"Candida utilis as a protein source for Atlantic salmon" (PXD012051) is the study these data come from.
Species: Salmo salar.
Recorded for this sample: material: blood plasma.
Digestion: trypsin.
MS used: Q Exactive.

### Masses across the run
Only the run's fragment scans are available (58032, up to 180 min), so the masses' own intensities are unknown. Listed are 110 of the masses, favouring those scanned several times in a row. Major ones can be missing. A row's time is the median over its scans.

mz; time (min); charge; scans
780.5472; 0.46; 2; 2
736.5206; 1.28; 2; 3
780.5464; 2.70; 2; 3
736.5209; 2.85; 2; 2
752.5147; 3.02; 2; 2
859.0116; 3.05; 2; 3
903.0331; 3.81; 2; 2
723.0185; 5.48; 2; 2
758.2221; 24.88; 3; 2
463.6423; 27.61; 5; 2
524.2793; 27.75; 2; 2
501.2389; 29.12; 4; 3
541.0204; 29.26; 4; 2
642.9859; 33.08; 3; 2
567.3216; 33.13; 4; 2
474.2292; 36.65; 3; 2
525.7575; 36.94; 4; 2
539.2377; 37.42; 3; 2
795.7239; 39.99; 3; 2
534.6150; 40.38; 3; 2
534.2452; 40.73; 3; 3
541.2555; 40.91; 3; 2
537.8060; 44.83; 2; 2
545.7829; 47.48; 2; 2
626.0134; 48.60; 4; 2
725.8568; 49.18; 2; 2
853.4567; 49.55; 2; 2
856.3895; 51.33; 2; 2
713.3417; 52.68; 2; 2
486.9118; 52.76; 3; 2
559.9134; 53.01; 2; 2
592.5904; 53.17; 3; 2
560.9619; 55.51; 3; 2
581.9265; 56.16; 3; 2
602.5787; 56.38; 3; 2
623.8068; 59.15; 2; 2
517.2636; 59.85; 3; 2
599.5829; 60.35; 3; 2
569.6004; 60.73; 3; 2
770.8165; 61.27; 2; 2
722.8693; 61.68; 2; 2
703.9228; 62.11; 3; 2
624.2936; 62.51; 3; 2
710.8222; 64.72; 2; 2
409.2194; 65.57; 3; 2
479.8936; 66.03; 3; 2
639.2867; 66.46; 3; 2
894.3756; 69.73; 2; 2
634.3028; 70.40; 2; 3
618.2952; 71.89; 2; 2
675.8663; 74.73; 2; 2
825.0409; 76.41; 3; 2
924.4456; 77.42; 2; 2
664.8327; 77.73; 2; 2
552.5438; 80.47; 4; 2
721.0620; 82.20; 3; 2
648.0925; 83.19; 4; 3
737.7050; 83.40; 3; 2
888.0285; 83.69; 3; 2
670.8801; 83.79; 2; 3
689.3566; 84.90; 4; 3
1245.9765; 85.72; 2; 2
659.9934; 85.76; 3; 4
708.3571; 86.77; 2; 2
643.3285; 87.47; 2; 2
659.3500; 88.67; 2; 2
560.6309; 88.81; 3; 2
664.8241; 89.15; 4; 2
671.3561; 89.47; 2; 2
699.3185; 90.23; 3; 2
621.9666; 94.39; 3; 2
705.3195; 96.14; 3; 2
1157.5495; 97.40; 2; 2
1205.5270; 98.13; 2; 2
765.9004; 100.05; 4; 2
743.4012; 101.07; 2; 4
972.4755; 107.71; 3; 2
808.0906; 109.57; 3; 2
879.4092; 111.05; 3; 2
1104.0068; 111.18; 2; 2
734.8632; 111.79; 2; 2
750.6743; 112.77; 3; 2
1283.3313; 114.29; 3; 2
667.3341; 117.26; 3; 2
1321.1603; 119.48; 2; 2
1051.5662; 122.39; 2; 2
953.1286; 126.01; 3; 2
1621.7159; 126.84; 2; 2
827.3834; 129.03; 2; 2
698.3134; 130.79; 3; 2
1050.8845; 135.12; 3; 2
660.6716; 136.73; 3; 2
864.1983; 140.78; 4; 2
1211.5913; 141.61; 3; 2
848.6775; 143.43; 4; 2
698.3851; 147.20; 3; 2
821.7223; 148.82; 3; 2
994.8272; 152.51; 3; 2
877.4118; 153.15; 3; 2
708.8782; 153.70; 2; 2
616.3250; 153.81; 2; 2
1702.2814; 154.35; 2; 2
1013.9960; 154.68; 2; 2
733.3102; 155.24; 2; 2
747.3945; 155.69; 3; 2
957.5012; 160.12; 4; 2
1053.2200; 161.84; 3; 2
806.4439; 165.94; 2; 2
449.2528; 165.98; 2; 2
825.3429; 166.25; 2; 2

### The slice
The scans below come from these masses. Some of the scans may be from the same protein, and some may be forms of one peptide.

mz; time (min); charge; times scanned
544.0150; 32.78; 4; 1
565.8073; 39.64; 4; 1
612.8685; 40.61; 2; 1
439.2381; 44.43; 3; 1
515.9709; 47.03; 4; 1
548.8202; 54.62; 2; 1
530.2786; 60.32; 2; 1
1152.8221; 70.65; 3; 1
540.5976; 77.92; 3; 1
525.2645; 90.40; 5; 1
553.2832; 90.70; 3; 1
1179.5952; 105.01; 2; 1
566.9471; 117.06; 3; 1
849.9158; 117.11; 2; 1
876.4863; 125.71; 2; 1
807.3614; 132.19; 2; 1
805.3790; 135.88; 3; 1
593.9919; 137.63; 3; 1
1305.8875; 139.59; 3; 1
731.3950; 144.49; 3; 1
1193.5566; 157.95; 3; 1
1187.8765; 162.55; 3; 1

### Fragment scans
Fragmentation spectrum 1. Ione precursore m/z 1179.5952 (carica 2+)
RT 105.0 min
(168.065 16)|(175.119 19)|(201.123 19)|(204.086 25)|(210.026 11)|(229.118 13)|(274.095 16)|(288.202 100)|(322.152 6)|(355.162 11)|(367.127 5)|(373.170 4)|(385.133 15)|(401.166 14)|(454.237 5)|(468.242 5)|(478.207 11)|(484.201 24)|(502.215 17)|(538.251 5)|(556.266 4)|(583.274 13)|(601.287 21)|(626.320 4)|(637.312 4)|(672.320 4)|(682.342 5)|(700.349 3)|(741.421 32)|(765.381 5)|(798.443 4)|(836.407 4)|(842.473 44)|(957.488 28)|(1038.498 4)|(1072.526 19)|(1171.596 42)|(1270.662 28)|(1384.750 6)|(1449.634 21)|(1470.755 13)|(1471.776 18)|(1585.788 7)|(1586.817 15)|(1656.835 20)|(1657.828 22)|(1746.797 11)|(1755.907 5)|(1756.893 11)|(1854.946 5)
Candidates, best first:
* TEGDTVVADSLVVDDTPAAVDIR - probable, 90%
From: Uncharacterized protein isoform X1 (LOC106589948, A0A1S3Q909)
Identified fragments: 175.119 -> y1; 201.123 -> internal TV; 229.118 -> internal DI; 288.202 -> y2; 373.170 -> internal GDTV; 385.133 -> b4-H2O; 741.421 -> y7; 842.473 -> y8; 957.488 -> y9; 1072.526 -> y10; 1171.596 -> y11; 1270.662 -> y12; 1470.755 -> y14; 1585.788 -> y15; 1656.835 -> y16; 1657.828 -> y16 M+1; 1755.907 -> y17; 1854.946 -> y18

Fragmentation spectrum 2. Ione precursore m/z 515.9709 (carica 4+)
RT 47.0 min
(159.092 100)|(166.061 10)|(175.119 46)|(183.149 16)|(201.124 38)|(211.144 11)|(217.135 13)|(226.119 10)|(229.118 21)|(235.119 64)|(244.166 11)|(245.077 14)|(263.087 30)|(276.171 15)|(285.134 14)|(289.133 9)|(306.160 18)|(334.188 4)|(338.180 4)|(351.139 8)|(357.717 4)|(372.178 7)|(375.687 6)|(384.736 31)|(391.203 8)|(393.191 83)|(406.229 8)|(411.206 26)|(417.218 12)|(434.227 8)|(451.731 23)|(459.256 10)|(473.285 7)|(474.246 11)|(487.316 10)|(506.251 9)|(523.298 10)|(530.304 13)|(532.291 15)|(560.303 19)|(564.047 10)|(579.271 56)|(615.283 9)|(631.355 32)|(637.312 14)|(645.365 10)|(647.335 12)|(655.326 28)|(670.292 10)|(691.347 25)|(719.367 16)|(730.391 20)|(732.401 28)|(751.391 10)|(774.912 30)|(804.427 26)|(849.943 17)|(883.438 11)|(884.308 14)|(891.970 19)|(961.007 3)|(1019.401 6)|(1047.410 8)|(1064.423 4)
Candidates, best first:
* FKDSTAGEHGEYC(cam)WSMR - probable, 90%
From: Secreted protein (LOC123726114, A0ABM3CPU3)
Identified fragments: 159.092 -> immonium W; 175.119 -> y1; 276.171 -> b2; 289.133 -> y2-NH3; 306.160 -> y2; 391.203 -> b3; 393.191 -> y3; 579.271 -> b5

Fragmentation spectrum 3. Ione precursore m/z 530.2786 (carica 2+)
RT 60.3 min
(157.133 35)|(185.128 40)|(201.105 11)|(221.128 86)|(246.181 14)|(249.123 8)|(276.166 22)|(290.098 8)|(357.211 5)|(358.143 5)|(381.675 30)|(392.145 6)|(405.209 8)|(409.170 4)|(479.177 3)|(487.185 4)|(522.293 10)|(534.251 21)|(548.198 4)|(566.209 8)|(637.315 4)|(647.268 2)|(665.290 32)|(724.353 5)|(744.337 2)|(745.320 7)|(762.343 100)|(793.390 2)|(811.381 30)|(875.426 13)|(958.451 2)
Candidates, best first:
* ALLPMEETR - confident, 99%
From: C3/C5 convertase (si:ch1073-280e3.1, A0A1S3NRD5)
Identified fragments: 157.133 -> a2; 185.128 -> b2; 276.166 -> y2; 358.143 -> internal PME; 381.675 -> y6^2; 405.209 -> y3; 487.185 -> internal PMEE; 534.251 -> y4; 665.290 -> y5; 744.337 -> y6-H2O; 745.320 -> y6-NH3; 762.343 -> y6; 875.426 -> y7

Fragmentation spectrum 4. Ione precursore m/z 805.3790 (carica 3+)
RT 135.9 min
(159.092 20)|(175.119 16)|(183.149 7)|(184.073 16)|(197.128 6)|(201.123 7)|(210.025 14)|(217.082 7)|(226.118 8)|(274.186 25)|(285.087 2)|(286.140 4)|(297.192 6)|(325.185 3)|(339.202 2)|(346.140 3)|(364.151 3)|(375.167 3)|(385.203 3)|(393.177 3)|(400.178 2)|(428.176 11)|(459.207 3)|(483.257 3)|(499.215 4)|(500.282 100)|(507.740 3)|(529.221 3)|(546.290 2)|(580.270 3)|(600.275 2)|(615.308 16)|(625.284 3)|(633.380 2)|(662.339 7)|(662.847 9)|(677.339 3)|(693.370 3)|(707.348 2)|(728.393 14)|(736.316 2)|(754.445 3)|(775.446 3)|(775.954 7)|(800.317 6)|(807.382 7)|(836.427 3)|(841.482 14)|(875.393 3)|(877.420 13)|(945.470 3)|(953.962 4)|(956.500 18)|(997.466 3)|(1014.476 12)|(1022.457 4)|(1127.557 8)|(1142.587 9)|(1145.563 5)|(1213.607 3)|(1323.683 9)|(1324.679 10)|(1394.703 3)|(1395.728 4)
Candidates, best first:
* GSFTMFTPSNEAWDLLDPEVR via the M+2 peak - probable, 95%
From: Periostin isoform X1 (postna, A0ABM3CHZ7)
Identified fragments: 159.092 -> immonium W; 175.119 -> y1; 274.186 -> y2; 286.140 -> internal TPS; 375.167 -> b4-H2O; 393.177 -> b4; 428.176 -> internal PSNE; 483.257 -> y4-NH3; 499.215 -> internal PSNEA; 500.282 -> y4; 615.308 -> y5; 728.393 -> y6; 841.482 -> y7; 956.500 -> y8; 1142.587 -> y9; 1213.607 -> y10

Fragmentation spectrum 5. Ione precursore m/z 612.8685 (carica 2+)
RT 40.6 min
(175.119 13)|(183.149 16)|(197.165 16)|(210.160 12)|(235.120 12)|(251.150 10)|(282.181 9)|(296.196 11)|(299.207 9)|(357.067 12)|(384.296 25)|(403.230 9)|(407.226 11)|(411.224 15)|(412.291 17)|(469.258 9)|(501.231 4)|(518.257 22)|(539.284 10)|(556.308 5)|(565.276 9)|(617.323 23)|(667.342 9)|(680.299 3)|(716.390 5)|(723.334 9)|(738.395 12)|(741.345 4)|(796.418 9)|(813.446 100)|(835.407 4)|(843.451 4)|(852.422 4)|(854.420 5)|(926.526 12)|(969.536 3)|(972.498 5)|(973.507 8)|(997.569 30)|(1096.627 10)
Candidates, best first:
* KVALPVVDQQK - confident, 99%
From: Coagulation factor IX-like (LOC106612366, A0A1S3SX40)
Identified fragments: 210.160 -> b2-H2O; 282.181 -> b3-NH3; 296.196 -> b6-NH3^2; 299.207 -> b3; 384.296 -> a4; 403.230 -> y3; 407.226 -> y7^2; 411.224 -> internal PVVD; 412.291 -> b4; 501.231 -> y4-NH3; 518.257 -> y4; 539.284 -> internal PVVDQ; 617.323 -> y5; 667.342 -> internal PVVDQQ; 716.390 -> y6; 796.418 -> y7-NH3; 813.446 -> y7; 926.526 -> y8; 997.569 -> y9; 1096.627 -> y10

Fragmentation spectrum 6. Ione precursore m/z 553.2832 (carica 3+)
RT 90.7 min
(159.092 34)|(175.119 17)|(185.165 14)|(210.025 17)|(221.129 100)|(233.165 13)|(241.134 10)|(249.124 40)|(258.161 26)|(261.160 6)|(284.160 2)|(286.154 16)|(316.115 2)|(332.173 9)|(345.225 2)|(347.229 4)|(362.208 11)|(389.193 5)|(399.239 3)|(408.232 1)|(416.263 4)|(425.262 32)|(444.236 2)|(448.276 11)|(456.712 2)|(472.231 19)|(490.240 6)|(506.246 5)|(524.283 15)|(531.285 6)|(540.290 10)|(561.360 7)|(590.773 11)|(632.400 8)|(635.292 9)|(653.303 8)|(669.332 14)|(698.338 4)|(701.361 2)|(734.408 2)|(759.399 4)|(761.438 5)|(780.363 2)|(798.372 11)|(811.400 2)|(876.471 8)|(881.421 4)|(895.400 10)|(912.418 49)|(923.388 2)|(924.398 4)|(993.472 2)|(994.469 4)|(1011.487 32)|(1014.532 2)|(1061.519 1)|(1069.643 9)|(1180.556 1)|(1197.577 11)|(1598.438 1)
Candidates, best first:
* TFLVWVNEEDHLR - confident, 99%
From: creatine kinase (KCRB, B5X0S0)
Identified fragments: 159.092 -> immonium W; 175.119 -> y1; 221.129 -> a2; 233.165 -> internal FL-CO; 249.124 -> b2; 258.161 -> internal VW-CO; 261.160 -> internal FL; 286.154 -> internal VW; 362.208 -> b3; 399.239 -> internal LVW; 408.232 -> y3-NH3; 425.262 -> y3; 456.712 -> y7^2; 506.246 -> y8^2; 540.290 -> y4; 590.773 -> y9-NH3^2; 669.332 -> y5; 780.363 -> y6-H2O; 798.372 -> y6; 912.418 -> y7; 993.472 -> y8-H2O; 1011.487 -> y8

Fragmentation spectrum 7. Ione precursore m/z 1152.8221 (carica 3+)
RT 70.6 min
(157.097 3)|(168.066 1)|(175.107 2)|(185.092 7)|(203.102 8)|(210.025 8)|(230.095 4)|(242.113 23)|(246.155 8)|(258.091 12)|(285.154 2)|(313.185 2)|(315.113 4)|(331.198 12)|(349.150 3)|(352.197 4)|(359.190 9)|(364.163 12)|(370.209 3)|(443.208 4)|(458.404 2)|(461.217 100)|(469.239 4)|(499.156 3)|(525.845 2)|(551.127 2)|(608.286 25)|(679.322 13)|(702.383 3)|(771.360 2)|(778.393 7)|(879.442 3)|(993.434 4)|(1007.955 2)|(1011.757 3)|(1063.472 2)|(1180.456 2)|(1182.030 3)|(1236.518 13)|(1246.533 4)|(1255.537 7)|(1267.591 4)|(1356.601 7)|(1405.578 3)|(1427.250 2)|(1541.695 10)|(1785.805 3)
Candidates, best first:
* TTGVQC(cam)SC(cam)AEGYQ(deam)LDEDGKTC(cam)SETVAFPC(cam)GK - possible, 55%
* TTGVQC(cam)SC(cam)AEGYQLDEDGKTC(cam)SETVAFPC(cam)GK via the M+1 peak - unlikely, 35%
Deamidation and a 13C precursor both add about 1 Da.
From: a variant or close relative of Coagulation factor IX-like (LOC106612366, A0A1S3SX40)
Identified fragments (top candidate): 157.097 -> internal GV; 175.107 -> a2; 185.092 -> b2-H2O; 203.102 -> b2; 230.095 -> internal PC(cam)-CO; 242.113 -> b3-H2O; 258.091 -> internal PC(cam); 285.154 -> internal GVQ; 315.113 -> internal PC(cam)G; 331.198 -> a4; 359.190 -> b4; 364.163 -> y3; 443.208 -> y4-H2O; 461.217 -> y4; 469.239 -> b5-H2O; 608.286 -> y5; 679.322 -> y6; 771.360 -> y14^2; 778.393 -> y7; 879.442 -> y8; 1063.472 -> y19-NH3^2; 1182.030 -> y21^2; 1246.533 -> y22^2; 1255.537 -> y11; 1356.601 -> y12; 1405.578 -> y25^2; 1541.695 -> y14; 1785.805 -> y16

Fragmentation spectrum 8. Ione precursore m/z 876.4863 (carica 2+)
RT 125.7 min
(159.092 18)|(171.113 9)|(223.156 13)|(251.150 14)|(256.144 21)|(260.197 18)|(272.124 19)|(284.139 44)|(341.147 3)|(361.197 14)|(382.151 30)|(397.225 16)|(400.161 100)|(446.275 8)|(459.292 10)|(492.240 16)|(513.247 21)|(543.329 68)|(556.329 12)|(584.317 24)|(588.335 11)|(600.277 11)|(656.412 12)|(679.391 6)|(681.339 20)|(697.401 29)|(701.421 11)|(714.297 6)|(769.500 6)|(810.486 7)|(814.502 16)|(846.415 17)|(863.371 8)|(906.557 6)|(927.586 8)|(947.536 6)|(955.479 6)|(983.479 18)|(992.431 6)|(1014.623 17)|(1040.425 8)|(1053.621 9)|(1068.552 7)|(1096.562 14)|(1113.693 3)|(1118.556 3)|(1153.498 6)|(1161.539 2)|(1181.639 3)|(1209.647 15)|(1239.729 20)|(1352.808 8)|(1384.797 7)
Candidates, best first:
* DFHISVFHLLPWLK - confident, 99%
From: C3/C5 convertase (si:ch1073-280e3.1, A0A1S3NRD5)
Identified fragments: 159.092 -> immonium W; 223.156 -> internal HI-CO; 251.150 -> internal HI; 256.144 -> internal PW-CO; 260.197 -> y2; 284.139 -> internal PW; 382.151 -> b3-H2O; 397.225 -> internal LPW; 400.161 -> b3; 446.275 -> y3; 492.240 -> b8^2; 513.247 -> b4; 543.329 -> y4; 600.277 -> b5; 656.412 -> y5; 681.339 -> b6-H2O; 769.500 -> y6; 846.415 -> b7; 906.557 -> y7; 955.479 -> a8; 983.479 -> b8; 1053.621 -> y8; 1096.562 -> b9; 1209.647 -> b10; 1239.729 -> y10; 1352.808 -> y11

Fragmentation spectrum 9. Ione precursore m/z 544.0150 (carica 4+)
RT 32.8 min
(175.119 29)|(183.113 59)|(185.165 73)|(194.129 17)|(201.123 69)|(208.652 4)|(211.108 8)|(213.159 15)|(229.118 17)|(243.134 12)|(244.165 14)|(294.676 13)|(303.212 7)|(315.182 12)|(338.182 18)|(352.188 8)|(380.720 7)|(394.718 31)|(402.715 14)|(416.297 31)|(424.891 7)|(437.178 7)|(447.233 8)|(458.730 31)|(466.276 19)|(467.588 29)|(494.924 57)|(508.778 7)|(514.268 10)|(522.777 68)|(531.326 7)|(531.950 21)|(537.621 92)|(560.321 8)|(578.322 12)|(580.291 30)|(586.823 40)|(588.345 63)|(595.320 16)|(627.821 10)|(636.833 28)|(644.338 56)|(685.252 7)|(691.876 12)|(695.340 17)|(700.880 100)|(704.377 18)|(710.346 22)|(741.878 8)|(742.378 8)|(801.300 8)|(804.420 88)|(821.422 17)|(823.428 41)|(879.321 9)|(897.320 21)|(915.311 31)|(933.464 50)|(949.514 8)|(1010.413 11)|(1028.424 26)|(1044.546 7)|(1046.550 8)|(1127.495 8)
Candidates, best first:
* VIETHSGSSDGGLETDGDIKR - confident, 99%
From: Periostin isoform X1 (postna, A0ABM3CHZ7)
Identified fragments: 175.119 -> y1; 185.165 -> a2; 208.652 -> y3^2; 213.159 -> b2; 294.676 -> y5^2; 303.212 -> y2; 352.188 -> y6^2; 402.715 -> y7^2; 416.297 -> y3; 531.326 -> y4; 588.345 -> y5; 804.420 -> y7; 933.464 -> y8; 1046.550 -> y9; 1127.495 -> b12

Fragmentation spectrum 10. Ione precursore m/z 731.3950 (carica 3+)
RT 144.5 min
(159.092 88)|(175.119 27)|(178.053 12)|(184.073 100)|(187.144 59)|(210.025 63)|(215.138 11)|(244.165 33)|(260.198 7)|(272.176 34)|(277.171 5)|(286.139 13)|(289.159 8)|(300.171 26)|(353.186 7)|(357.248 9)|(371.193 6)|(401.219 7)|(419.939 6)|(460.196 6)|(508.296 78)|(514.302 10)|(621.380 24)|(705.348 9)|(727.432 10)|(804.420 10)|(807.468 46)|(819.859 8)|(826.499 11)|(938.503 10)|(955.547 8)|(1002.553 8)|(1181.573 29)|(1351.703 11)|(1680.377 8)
Candidates, best first:
* TLWLVLDGIDQMWLPVHR - confident, 99%
From: Phosphoglycerate mutase (LOC106564313, A0ABM3CJQ7)
Identified fragments: 159.092 -> immonium W; 175.119 -> y1; 187.144 -> a2; 215.138 -> b2; 272.176 -> internal LW-CO; 286.139 -> internal LDG; 300.171 -> internal LW; 401.219 -> b3; 508.296 -> y4; 514.302 -> b4; 621.380 -> y5; 807.468 -> y6; 938.503 -> y7; 1181.573 -> y9; 1351.703 -> y11

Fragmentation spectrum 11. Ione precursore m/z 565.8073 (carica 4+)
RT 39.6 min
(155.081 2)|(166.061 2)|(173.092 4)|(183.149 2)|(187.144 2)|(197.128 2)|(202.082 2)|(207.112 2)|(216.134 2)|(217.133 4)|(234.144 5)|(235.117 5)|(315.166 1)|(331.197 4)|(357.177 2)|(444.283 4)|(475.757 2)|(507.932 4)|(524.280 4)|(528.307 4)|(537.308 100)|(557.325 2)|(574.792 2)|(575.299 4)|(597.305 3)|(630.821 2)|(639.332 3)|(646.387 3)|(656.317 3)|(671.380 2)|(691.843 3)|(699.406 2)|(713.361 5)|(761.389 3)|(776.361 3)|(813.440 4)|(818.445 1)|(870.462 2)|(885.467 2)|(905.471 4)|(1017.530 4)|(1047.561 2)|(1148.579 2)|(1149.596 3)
Candidates, best first:
* ATLPHHNNILTPHNGPTPLSK via the M+1 peak - probable, 90%
From: Secreted protein (LOC123726114, A0ABM3CPU3)
Identified fragments: 155.081 -> b2-H2O; 173.092 -> b2; 216.134 -> y2-H2O; 234.144 -> y2; 444.283 -> y4; 475.757 -> y9^2; 524.280 -> y10^2; 528.307 -> y5-NH3; 639.332 -> b6-H2O; 699.406 -> y7; 813.440 -> y8; 870.462 -> y16^2; 1047.561 -> y10

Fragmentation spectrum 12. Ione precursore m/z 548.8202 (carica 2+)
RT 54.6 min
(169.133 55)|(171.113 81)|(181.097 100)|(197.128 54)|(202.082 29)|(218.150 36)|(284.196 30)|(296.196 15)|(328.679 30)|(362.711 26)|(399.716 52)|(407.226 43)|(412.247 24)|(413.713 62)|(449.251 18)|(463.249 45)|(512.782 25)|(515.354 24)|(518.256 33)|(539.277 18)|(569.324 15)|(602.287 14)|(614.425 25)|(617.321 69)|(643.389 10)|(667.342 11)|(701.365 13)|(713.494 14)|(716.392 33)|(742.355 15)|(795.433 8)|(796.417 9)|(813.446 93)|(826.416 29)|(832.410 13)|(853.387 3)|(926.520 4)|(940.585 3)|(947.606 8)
Relative to scan 5, the neutral mass is about 128.10 Da lighter. The peaks in common include that scan's y4, y5, y6, y7, y7^2 and y8. Moved by the same mass: that scan's b3 to 171.113 (b2 here), b4 to 284.196 (b3 here).
Candidates, best first:
* VALPVVDQQK - confident, 99%
From: Coagulation factor IX-like (LOC106612366, A0A1S3SX40)
Identified fragments: 171.113 -> b2; 284.196 -> b3; 296.196 -> internal PVV; 407.226 -> y7^2; 518.256 -> y4; 617.321 -> y5; 667.342 -> internal PVVDQQ; 716.392 -> y6; 795.433 -> y7-H2O; 796.417 -> y7-NH3; 813.446 -> y7; 926.520 -> y8

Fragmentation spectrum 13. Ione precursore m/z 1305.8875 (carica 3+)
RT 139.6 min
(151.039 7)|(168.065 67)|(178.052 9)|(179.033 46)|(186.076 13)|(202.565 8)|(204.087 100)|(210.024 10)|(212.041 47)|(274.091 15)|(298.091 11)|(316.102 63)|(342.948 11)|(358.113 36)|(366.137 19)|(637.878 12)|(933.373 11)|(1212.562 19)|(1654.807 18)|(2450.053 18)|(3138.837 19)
Candidates, best first: none found

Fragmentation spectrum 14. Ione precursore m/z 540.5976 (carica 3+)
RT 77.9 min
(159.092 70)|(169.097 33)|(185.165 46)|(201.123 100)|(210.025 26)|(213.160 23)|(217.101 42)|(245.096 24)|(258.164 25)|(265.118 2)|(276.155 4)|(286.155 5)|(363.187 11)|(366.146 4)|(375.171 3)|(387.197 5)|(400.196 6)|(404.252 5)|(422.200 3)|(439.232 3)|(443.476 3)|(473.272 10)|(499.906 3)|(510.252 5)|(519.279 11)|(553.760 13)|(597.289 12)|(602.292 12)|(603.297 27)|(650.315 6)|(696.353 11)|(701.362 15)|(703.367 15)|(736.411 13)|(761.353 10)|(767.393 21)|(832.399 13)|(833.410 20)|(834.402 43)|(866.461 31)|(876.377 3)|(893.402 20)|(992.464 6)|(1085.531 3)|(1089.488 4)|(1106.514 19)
Candidates, best first:
* DLWVNVDQMDKEK - confident, 99%
From: Plexin domain-containing protein 2 isoform X1 (LOC106578707, A0A1S3NDV5)
Identified fragments: 159.092 -> immonium W; 201.123 -> a2; 276.155 -> y2; 375.171 -> internal MDK; 387.197 -> a3; 400.196 -> internal WVN; 404.252 -> y3; 519.279 -> y4; 553.760 -> y9^2; 603.297 -> y10^2; 650.315 -> y5; 761.353 -> y6-NH3; 876.377 -> y7-NH3; 893.402 -> y7; 992.464 -> y8; 1089.488 -> y9-NH3; 1106.514 -> y9

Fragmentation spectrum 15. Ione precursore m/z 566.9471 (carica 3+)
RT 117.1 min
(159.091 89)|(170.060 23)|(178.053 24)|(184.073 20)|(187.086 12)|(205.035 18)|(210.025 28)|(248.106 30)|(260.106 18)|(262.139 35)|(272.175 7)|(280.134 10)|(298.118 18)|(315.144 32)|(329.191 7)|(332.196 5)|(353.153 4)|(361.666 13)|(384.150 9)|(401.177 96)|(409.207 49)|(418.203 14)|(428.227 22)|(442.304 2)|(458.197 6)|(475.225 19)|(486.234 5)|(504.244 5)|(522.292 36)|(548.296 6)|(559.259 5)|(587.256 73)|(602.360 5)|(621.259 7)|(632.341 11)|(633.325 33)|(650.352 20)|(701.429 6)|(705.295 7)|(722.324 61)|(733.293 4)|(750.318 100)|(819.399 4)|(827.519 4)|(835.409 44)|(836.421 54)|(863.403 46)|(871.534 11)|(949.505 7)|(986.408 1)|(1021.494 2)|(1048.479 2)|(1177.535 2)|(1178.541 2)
Candidates, best first:
* REDWYLWQIFDK - confident, 99%
From: Collagen alpha-1(XXII) chain isoform X1 (LOC106570233, A0A1S3M3L4)
Identified fragments: 159.091 -> immonium W; 262.139 -> y2; 315.144 -> internal WQ; 384.150 -> b3-NH3; 401.177 -> b3; 409.207 -> y3; 428.227 -> internal LWQ; 504.244 -> internal QIFD; 522.292 -> y4; 559.259 -> a4; 587.256 -> b4; 632.341 -> y5-H2O; 633.325 -> y5-NH3; 650.352 -> y5; 722.324 -> a5; 733.293 -> b5-NH3; 750.318 -> b5; 819.399 -> y6-NH3; 835.409 -> a6; 836.421 -> y6; 863.403 -> b6; 949.505 -> y7; 1177.535 -> b8; 1178.541 -> b8 M+1

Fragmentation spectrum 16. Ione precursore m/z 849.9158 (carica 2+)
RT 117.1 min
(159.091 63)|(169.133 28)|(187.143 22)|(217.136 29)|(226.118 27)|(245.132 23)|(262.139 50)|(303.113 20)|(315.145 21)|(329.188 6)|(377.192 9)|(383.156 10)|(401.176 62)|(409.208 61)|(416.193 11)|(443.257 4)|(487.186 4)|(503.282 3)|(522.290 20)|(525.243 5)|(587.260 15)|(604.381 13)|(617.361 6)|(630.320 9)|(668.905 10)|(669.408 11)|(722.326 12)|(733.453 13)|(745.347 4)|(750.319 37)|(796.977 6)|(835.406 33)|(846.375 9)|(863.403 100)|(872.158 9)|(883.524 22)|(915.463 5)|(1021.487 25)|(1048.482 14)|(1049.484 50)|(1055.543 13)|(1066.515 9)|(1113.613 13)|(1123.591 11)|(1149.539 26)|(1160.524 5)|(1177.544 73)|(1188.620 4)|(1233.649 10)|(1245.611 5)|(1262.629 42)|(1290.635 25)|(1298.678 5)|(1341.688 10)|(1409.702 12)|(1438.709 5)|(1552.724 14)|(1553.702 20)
Same neutral mass as scan 15, at another charge and at about the same time. Shared peaks include scan 15's b3, b4, b5, b6, b8, y2, y3 and y4.
Candidates, best first:
* REDWYLWQIFDK - confident, 99%
From: Collagen alpha-1(XXII) chain isoform X1 (LOC106570233, A0A1S3M3L4)
Identified fragments: 159.091 -> immonium W; 262.139 -> y2; 315.145 -> internal WQ; 401.176 -> b3; 409.208 -> y3; 522.290 -> y4; 525.243 -> b7^2; 587.260 -> b4; 722.326 -> a5; 750.319 -> b5; 835.406 -> a6; 846.375 -> b6-NH3; 863.403 -> b6; 1021.487 -> a7; 1049.484 -> b7; 1160.524 -> b8-NH3; 1177.544 -> b8; 1262.629 -> a9; 1290.635 -> b9; 1552.724 -> b11

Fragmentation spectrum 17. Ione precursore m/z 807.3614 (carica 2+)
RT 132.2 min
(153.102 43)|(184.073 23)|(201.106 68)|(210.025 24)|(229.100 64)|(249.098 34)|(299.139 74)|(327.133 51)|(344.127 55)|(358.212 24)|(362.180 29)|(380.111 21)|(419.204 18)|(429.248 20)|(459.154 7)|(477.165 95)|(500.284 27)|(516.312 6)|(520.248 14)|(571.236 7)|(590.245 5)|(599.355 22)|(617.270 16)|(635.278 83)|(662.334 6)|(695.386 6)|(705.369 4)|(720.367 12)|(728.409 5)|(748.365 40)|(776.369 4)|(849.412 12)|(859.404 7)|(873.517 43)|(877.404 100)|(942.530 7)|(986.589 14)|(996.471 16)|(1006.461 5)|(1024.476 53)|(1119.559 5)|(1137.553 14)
Candidates, best first:
* (pyro)-QHLGTDLEFLPMDD - confident, 99%
From: C3/C5 convertase (si:ch1073-280e3.1, A0A1S3NRD5)
Identified fragments: 201.106 -> internal PM-CO; 229.100 -> internal PM; 249.098 -> b2; 344.127 -> internal PMD; 358.212 -> internal FLP; 362.180 -> b3; 380.111 -> y3; 419.204 -> b4; 459.154 -> y4-H2O; 477.165 -> y4; 520.248 -> b5; 590.245 -> y5; 617.270 -> b6-H2O; 635.278 -> b6; 720.367 -> a7; 748.365 -> b7; 849.412 -> a8; 859.404 -> b8-H2O; 877.404 -> b8; 996.471 -> a9; 1006.461 -> b9-H2O; 1024.476 -> b9; 1119.559 -> b10-H2O; 1137.553 -> b10

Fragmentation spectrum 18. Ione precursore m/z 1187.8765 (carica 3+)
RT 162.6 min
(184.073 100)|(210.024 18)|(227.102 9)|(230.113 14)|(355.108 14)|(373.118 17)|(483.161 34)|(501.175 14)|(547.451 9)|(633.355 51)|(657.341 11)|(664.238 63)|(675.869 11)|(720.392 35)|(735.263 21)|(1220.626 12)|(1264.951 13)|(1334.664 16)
Candidates, best first:
* C(cam)Q(-nh3)TQYAFDSPSAVADAMGGSLSGVMDVLSPEFIK - unlikely, 35%
From: C3/C5 convertase (si:ch1073-280e3.1, A0A1S3NRD5), if the peptide is right
Identified fragments: 227.102 -> internal PE; 230.113 -> internal TQ; 355.108 -> b3-H2O; 373.118 -> b3; 483.161 -> b4-H2O; 501.175 -> b4; 633.355 -> y5; 664.238 -> b5; 720.392 -> y6

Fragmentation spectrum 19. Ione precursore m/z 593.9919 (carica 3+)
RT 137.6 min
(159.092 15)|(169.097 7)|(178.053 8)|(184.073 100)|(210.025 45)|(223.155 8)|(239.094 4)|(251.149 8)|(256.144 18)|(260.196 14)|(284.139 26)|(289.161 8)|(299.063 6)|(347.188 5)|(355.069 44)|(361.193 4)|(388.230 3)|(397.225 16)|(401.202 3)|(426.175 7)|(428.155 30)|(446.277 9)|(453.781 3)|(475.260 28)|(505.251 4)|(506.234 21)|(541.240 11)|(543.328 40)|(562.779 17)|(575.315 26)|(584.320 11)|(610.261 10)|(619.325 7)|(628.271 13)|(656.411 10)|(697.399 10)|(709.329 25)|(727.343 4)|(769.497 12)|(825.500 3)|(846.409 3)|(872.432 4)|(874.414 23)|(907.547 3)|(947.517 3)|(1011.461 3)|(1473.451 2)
Relative to scan 8, this peptide measures about 28.00 Da heavier. Recurring here: scan 8's y2, y3, y4, y5 and y6. Shifted by that mass: that scan's b3 to 428.155, b4 to 541.240, b5 to 628.271, b7 to 874.414, b8 to 1011.461.
Candidates, best first:
* (fo)-DFHISVFHLLPWLK - probable, 85%
From: C3/C5 convertase (si:ch1073-280e3.1, A0A1S3NRD5)
Identified fragments: 159.092 -> immonium W; 260.196 -> y2; 397.225 -> internal LPW; 428.155 -> b3; 446.277 -> y3; 453.781 -> y7^2; 506.234 -> b8^2; 541.240 -> b4; 543.328 -> y4; 562.779 -> b9^2; 610.261 -> b5-H2O; 619.325 -> b10^2; 628.271 -> b5; 656.411 -> y5; 709.329 -> b6-H2O; 727.343 -> b6; 769.497 -> y6; 846.409 -> a7; 874.414 -> b7; 1011.461 -> b8

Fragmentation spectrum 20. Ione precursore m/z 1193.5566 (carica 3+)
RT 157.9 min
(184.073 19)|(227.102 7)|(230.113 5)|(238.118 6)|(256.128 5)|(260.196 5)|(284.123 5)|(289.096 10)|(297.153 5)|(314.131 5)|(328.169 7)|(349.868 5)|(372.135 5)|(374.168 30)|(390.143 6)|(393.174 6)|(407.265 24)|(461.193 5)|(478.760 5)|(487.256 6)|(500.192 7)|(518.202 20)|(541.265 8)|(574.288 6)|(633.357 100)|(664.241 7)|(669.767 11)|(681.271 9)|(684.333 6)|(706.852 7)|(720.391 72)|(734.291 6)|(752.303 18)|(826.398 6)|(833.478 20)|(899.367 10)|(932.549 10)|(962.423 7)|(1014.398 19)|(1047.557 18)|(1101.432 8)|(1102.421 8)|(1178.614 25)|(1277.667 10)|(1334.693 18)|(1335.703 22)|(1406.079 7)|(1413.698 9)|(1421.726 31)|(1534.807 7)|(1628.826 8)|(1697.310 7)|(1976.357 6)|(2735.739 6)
Candidates, best first:
* C(cam)QTQYAFDSPSAVADAMGGSLSGVMDVLSPEFIK - confident, 99%
From: C3/C5 convertase (si:ch1073-280e3.1, A0A1S3NRD5)
Identified fragments: 227.102 -> internal PE; 230.113 -> internal QT; 238.118 -> internal PSA-H2O; 256.128 -> internal PSA; 260.196 -> y2; 289.096 -> b2; 314.131 -> internal SPE; 372.135 -> b3-H2O; 374.168 -> internal PEF; 390.143 -> b3; 393.174 -> internal TQY; 407.265 -> y3; 487.256 -> internal PEFI; 500.192 -> b4-H2O; 518.202 -> b4; 633.357 -> y5; 664.241 -> b5-NH3; 681.271 -> b5; 720.391 -> y6; 734.291 -> b6-H2O; 752.303 -> b6; 833.478 -> y7; 899.367 -> b7; 932.549 -> y8; 1014.398 -> b8; 1047.557 -> y9; 1101.432 -> b9; 1178.614 -> y10; 1277.667 -> y11; 1334.693 -> y12; 1335.703 -> y12 M+1; 1421.726 -> y13; 1534.807 -> y14

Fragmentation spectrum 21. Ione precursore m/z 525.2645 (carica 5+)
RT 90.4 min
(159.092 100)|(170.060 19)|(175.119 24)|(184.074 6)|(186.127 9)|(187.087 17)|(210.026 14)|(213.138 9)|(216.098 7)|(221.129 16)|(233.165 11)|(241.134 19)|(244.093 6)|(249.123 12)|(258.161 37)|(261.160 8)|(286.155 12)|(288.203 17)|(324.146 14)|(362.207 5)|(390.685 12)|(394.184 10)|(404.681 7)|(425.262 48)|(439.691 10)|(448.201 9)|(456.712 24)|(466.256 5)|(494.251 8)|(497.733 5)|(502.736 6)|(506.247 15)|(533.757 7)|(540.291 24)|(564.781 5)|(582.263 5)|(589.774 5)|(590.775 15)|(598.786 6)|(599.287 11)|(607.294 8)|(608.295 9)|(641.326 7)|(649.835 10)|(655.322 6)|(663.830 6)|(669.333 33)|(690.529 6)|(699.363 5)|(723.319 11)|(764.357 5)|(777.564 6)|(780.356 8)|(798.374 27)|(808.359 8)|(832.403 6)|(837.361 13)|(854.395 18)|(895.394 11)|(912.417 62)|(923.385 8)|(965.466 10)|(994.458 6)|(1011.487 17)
Against scan 6, this peptide measures about 964.46 Da heavier. The peaks in common include that scan's y3, y4, y5, y6, y7, y7^2, y8 and y8^2.
Candidates, best first:
* GIWHNDGK(cam)TFLVWVNEEDHLR - likely, 70%
From: creatine kinase (KCRB, B5X0S0), if the peptide is right
Identified fragments: 159.092 -> immonium W; 175.119 -> y1; 213.138 -> y3^2; 216.098 -> internal NE-CO; 221.129 -> internal TF-CO; 233.165 -> internal FL-CO; 244.093 -> internal NE; 249.123 -> internal TF; 258.161 -> internal VW-CO; 261.160 -> internal FL; 286.155 -> internal VW; 288.203 -> y2; 324.146 -> internal WH; 362.207 -> internal TFL; 390.685 -> y6-H2O^2; 425.262 -> y3; 448.201 -> y7-NH3^2; 456.712 -> y7^2; 466.256 -> a4; 494.251 -> b4; 497.733 -> y8-NH3^2; 506.247 -> y8^2; 533.757 -> b9^2; 540.291 -> y4; 590.775 -> y9-NH3^2; 599.287 -> y9^2; 607.294 -> b10^2; 608.295 -> b5; 655.322 -> b11-NH3^2; 663.830 -> b11^2; 669.333 -> y5; 723.319 -> b6; 798.374 -> y6; 895.394 -> y7-NH3; 912.417 -> y7; 965.466 -> b8; 994.458 -> y8-NH3; 1011.487 -> y8

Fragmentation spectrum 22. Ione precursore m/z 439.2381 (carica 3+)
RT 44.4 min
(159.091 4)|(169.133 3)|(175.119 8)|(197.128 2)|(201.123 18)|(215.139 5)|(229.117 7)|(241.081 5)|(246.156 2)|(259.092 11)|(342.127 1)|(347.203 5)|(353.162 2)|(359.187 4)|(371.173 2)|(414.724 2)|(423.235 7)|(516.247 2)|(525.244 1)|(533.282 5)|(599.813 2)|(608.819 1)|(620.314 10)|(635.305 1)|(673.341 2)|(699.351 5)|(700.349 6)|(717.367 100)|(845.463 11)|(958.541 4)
Candidates, best first:
* VEEIKPSWTAR - confident, 99%
From: C3/C5 convertase (si:ch1073-280e3.1, A0A1S3NRD5)
Identified fragments: 159.091 -> immonium W; 175.119 -> y1; 201.123 -> a2; 229.117 -> b2; 241.081 -> internal EE-H2O; 246.156 -> y2; 259.092 -> internal EE; 347.203 -> y3; 353.162 -> internal PSW-H2O; 359.187 -> y6^2; 371.173 -> internal PSW; 414.724 -> y7-NH3^2; 423.235 -> y7^2; 533.282 -> y4; 599.813 -> y10-H2O^2; 608.819 -> y10^2; 620.314 -> y5; 699.351 -> y6-H2O; 717.367 -> y6; 845.463 -> y7; 958.541 -> y8

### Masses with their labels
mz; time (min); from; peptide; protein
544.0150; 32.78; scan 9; VIETHSGSSDGGLETDGDIKR; postna
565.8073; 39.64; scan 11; ATLPHHNNILTPHNGPTPLSK via the M+1 peak; Secreted protein (A0ABM3CPU3)
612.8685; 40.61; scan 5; KVALPVVDQQK; Coagulation factor IX-like (A0A1S3SX40)
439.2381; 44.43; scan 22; VEEIKPSWTAR; C3/C5 convertase (A0A1S3NRD5)
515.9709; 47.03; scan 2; FKDSTAGEHGEYC(cam)WSMR; Secreted protein (A0ABM3CPU3)
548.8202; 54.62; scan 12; VALPVVDQQK; Coagulation factor IX-like (A0A1S3SX40)
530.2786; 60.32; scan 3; ALLPMEETR; C3/C5 convertase (A0A1S3NRD5)
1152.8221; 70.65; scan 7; TTGVQC(cam)SC(cam)AEGYQ(deam)LDEDGKTC(cam)SETVAFPC(cam)GK (uncertain); a variant or close relative of Coagulation factor IX-like (A0A1S3SX40)
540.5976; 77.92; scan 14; DLWVNVDQMDKEK; Plexin domain-containing protein 2 isoform X1 (A0A1S3NDV5)
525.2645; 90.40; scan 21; GIWHNDGK(cam)TFLVWVNEEDHLR (uncertain); KCRB, if the peptide is right
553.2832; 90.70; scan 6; TFLVWVNEEDHLR; KCRB
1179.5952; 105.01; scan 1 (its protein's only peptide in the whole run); TEGDTVVADSLVVDDTPAAVDIR; Uncharacterized protein isoform X1 (A0A1S3Q909) (rests on one peptide)
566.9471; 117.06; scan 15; REDWYLWQIFDK; Collagen alpha-1(XXII) chain isoform X1 (A0A1S3M3L4)
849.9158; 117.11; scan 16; REDWYLWQIFDK; Collagen alpha-1(XXII) chain isoform X1 (A0A1S3M3L4)
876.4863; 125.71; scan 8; DFHISVFHLLPWLK; C3/C5 convertase (A0A1S3NRD5)
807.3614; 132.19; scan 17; (pyro)-QHLGTDLEFLPMDD; C3/C5 convertase (A0A1S3NRD5)
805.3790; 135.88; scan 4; GSFTMFTPSNEAWDLLDPEVR via the M+2 peak; postna
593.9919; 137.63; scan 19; (fo)-DFHISVFHLLPWLK; C3/C5 convertase (A0A1S3NRD5)
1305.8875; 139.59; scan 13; unknown; -
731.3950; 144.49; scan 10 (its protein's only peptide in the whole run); TLWLVLDGIDQMWLPVHR; Phosphoglycerate mutase (A0ABM3CJQ7) (rests on one peptide)
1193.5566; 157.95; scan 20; C(cam)QTQYAFDSPSAVADAMGGSLSGVMDVLSPEFIK; C3/C5 convertase (A0A1S3NRD5)
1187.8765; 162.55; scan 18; C(cam)Q(-nh3)TQYAFDSPSAVADAMGGSLSGVMDVLSPEFIK (only a guess); C3/C5 convertase (A0A1S3NRD5), if the peptide is right

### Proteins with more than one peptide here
- Scans 2 and 11: 2 peptides of Secreted protein (LOC123726114, A0ABM3CPU3). These scans cover residues 73-89 and 121-141 of its 194 residues.
- Scans 3, 8, 17, 19, 20 and 22: 5 peptides of C3/C5 convertase (si:ch1073-280e3.1, A0A1S3NRD5). These scans cover residues 242-275, 622-632, 660-668 and 781-808 of its 808 residues. Scan 18 may belong here too.
- Scans 4 and 9: 2 peptides of Periostin isoform X1 (postna, A0ABM3CHZ7). These scans cover residues 130-150 and 783-803 of its 945 residues.
- Scans 5, 7 and 12: 3 peptides of Coagulation factor IX-like (LOC106612366, A0A1S3SX40) or of its close relatives.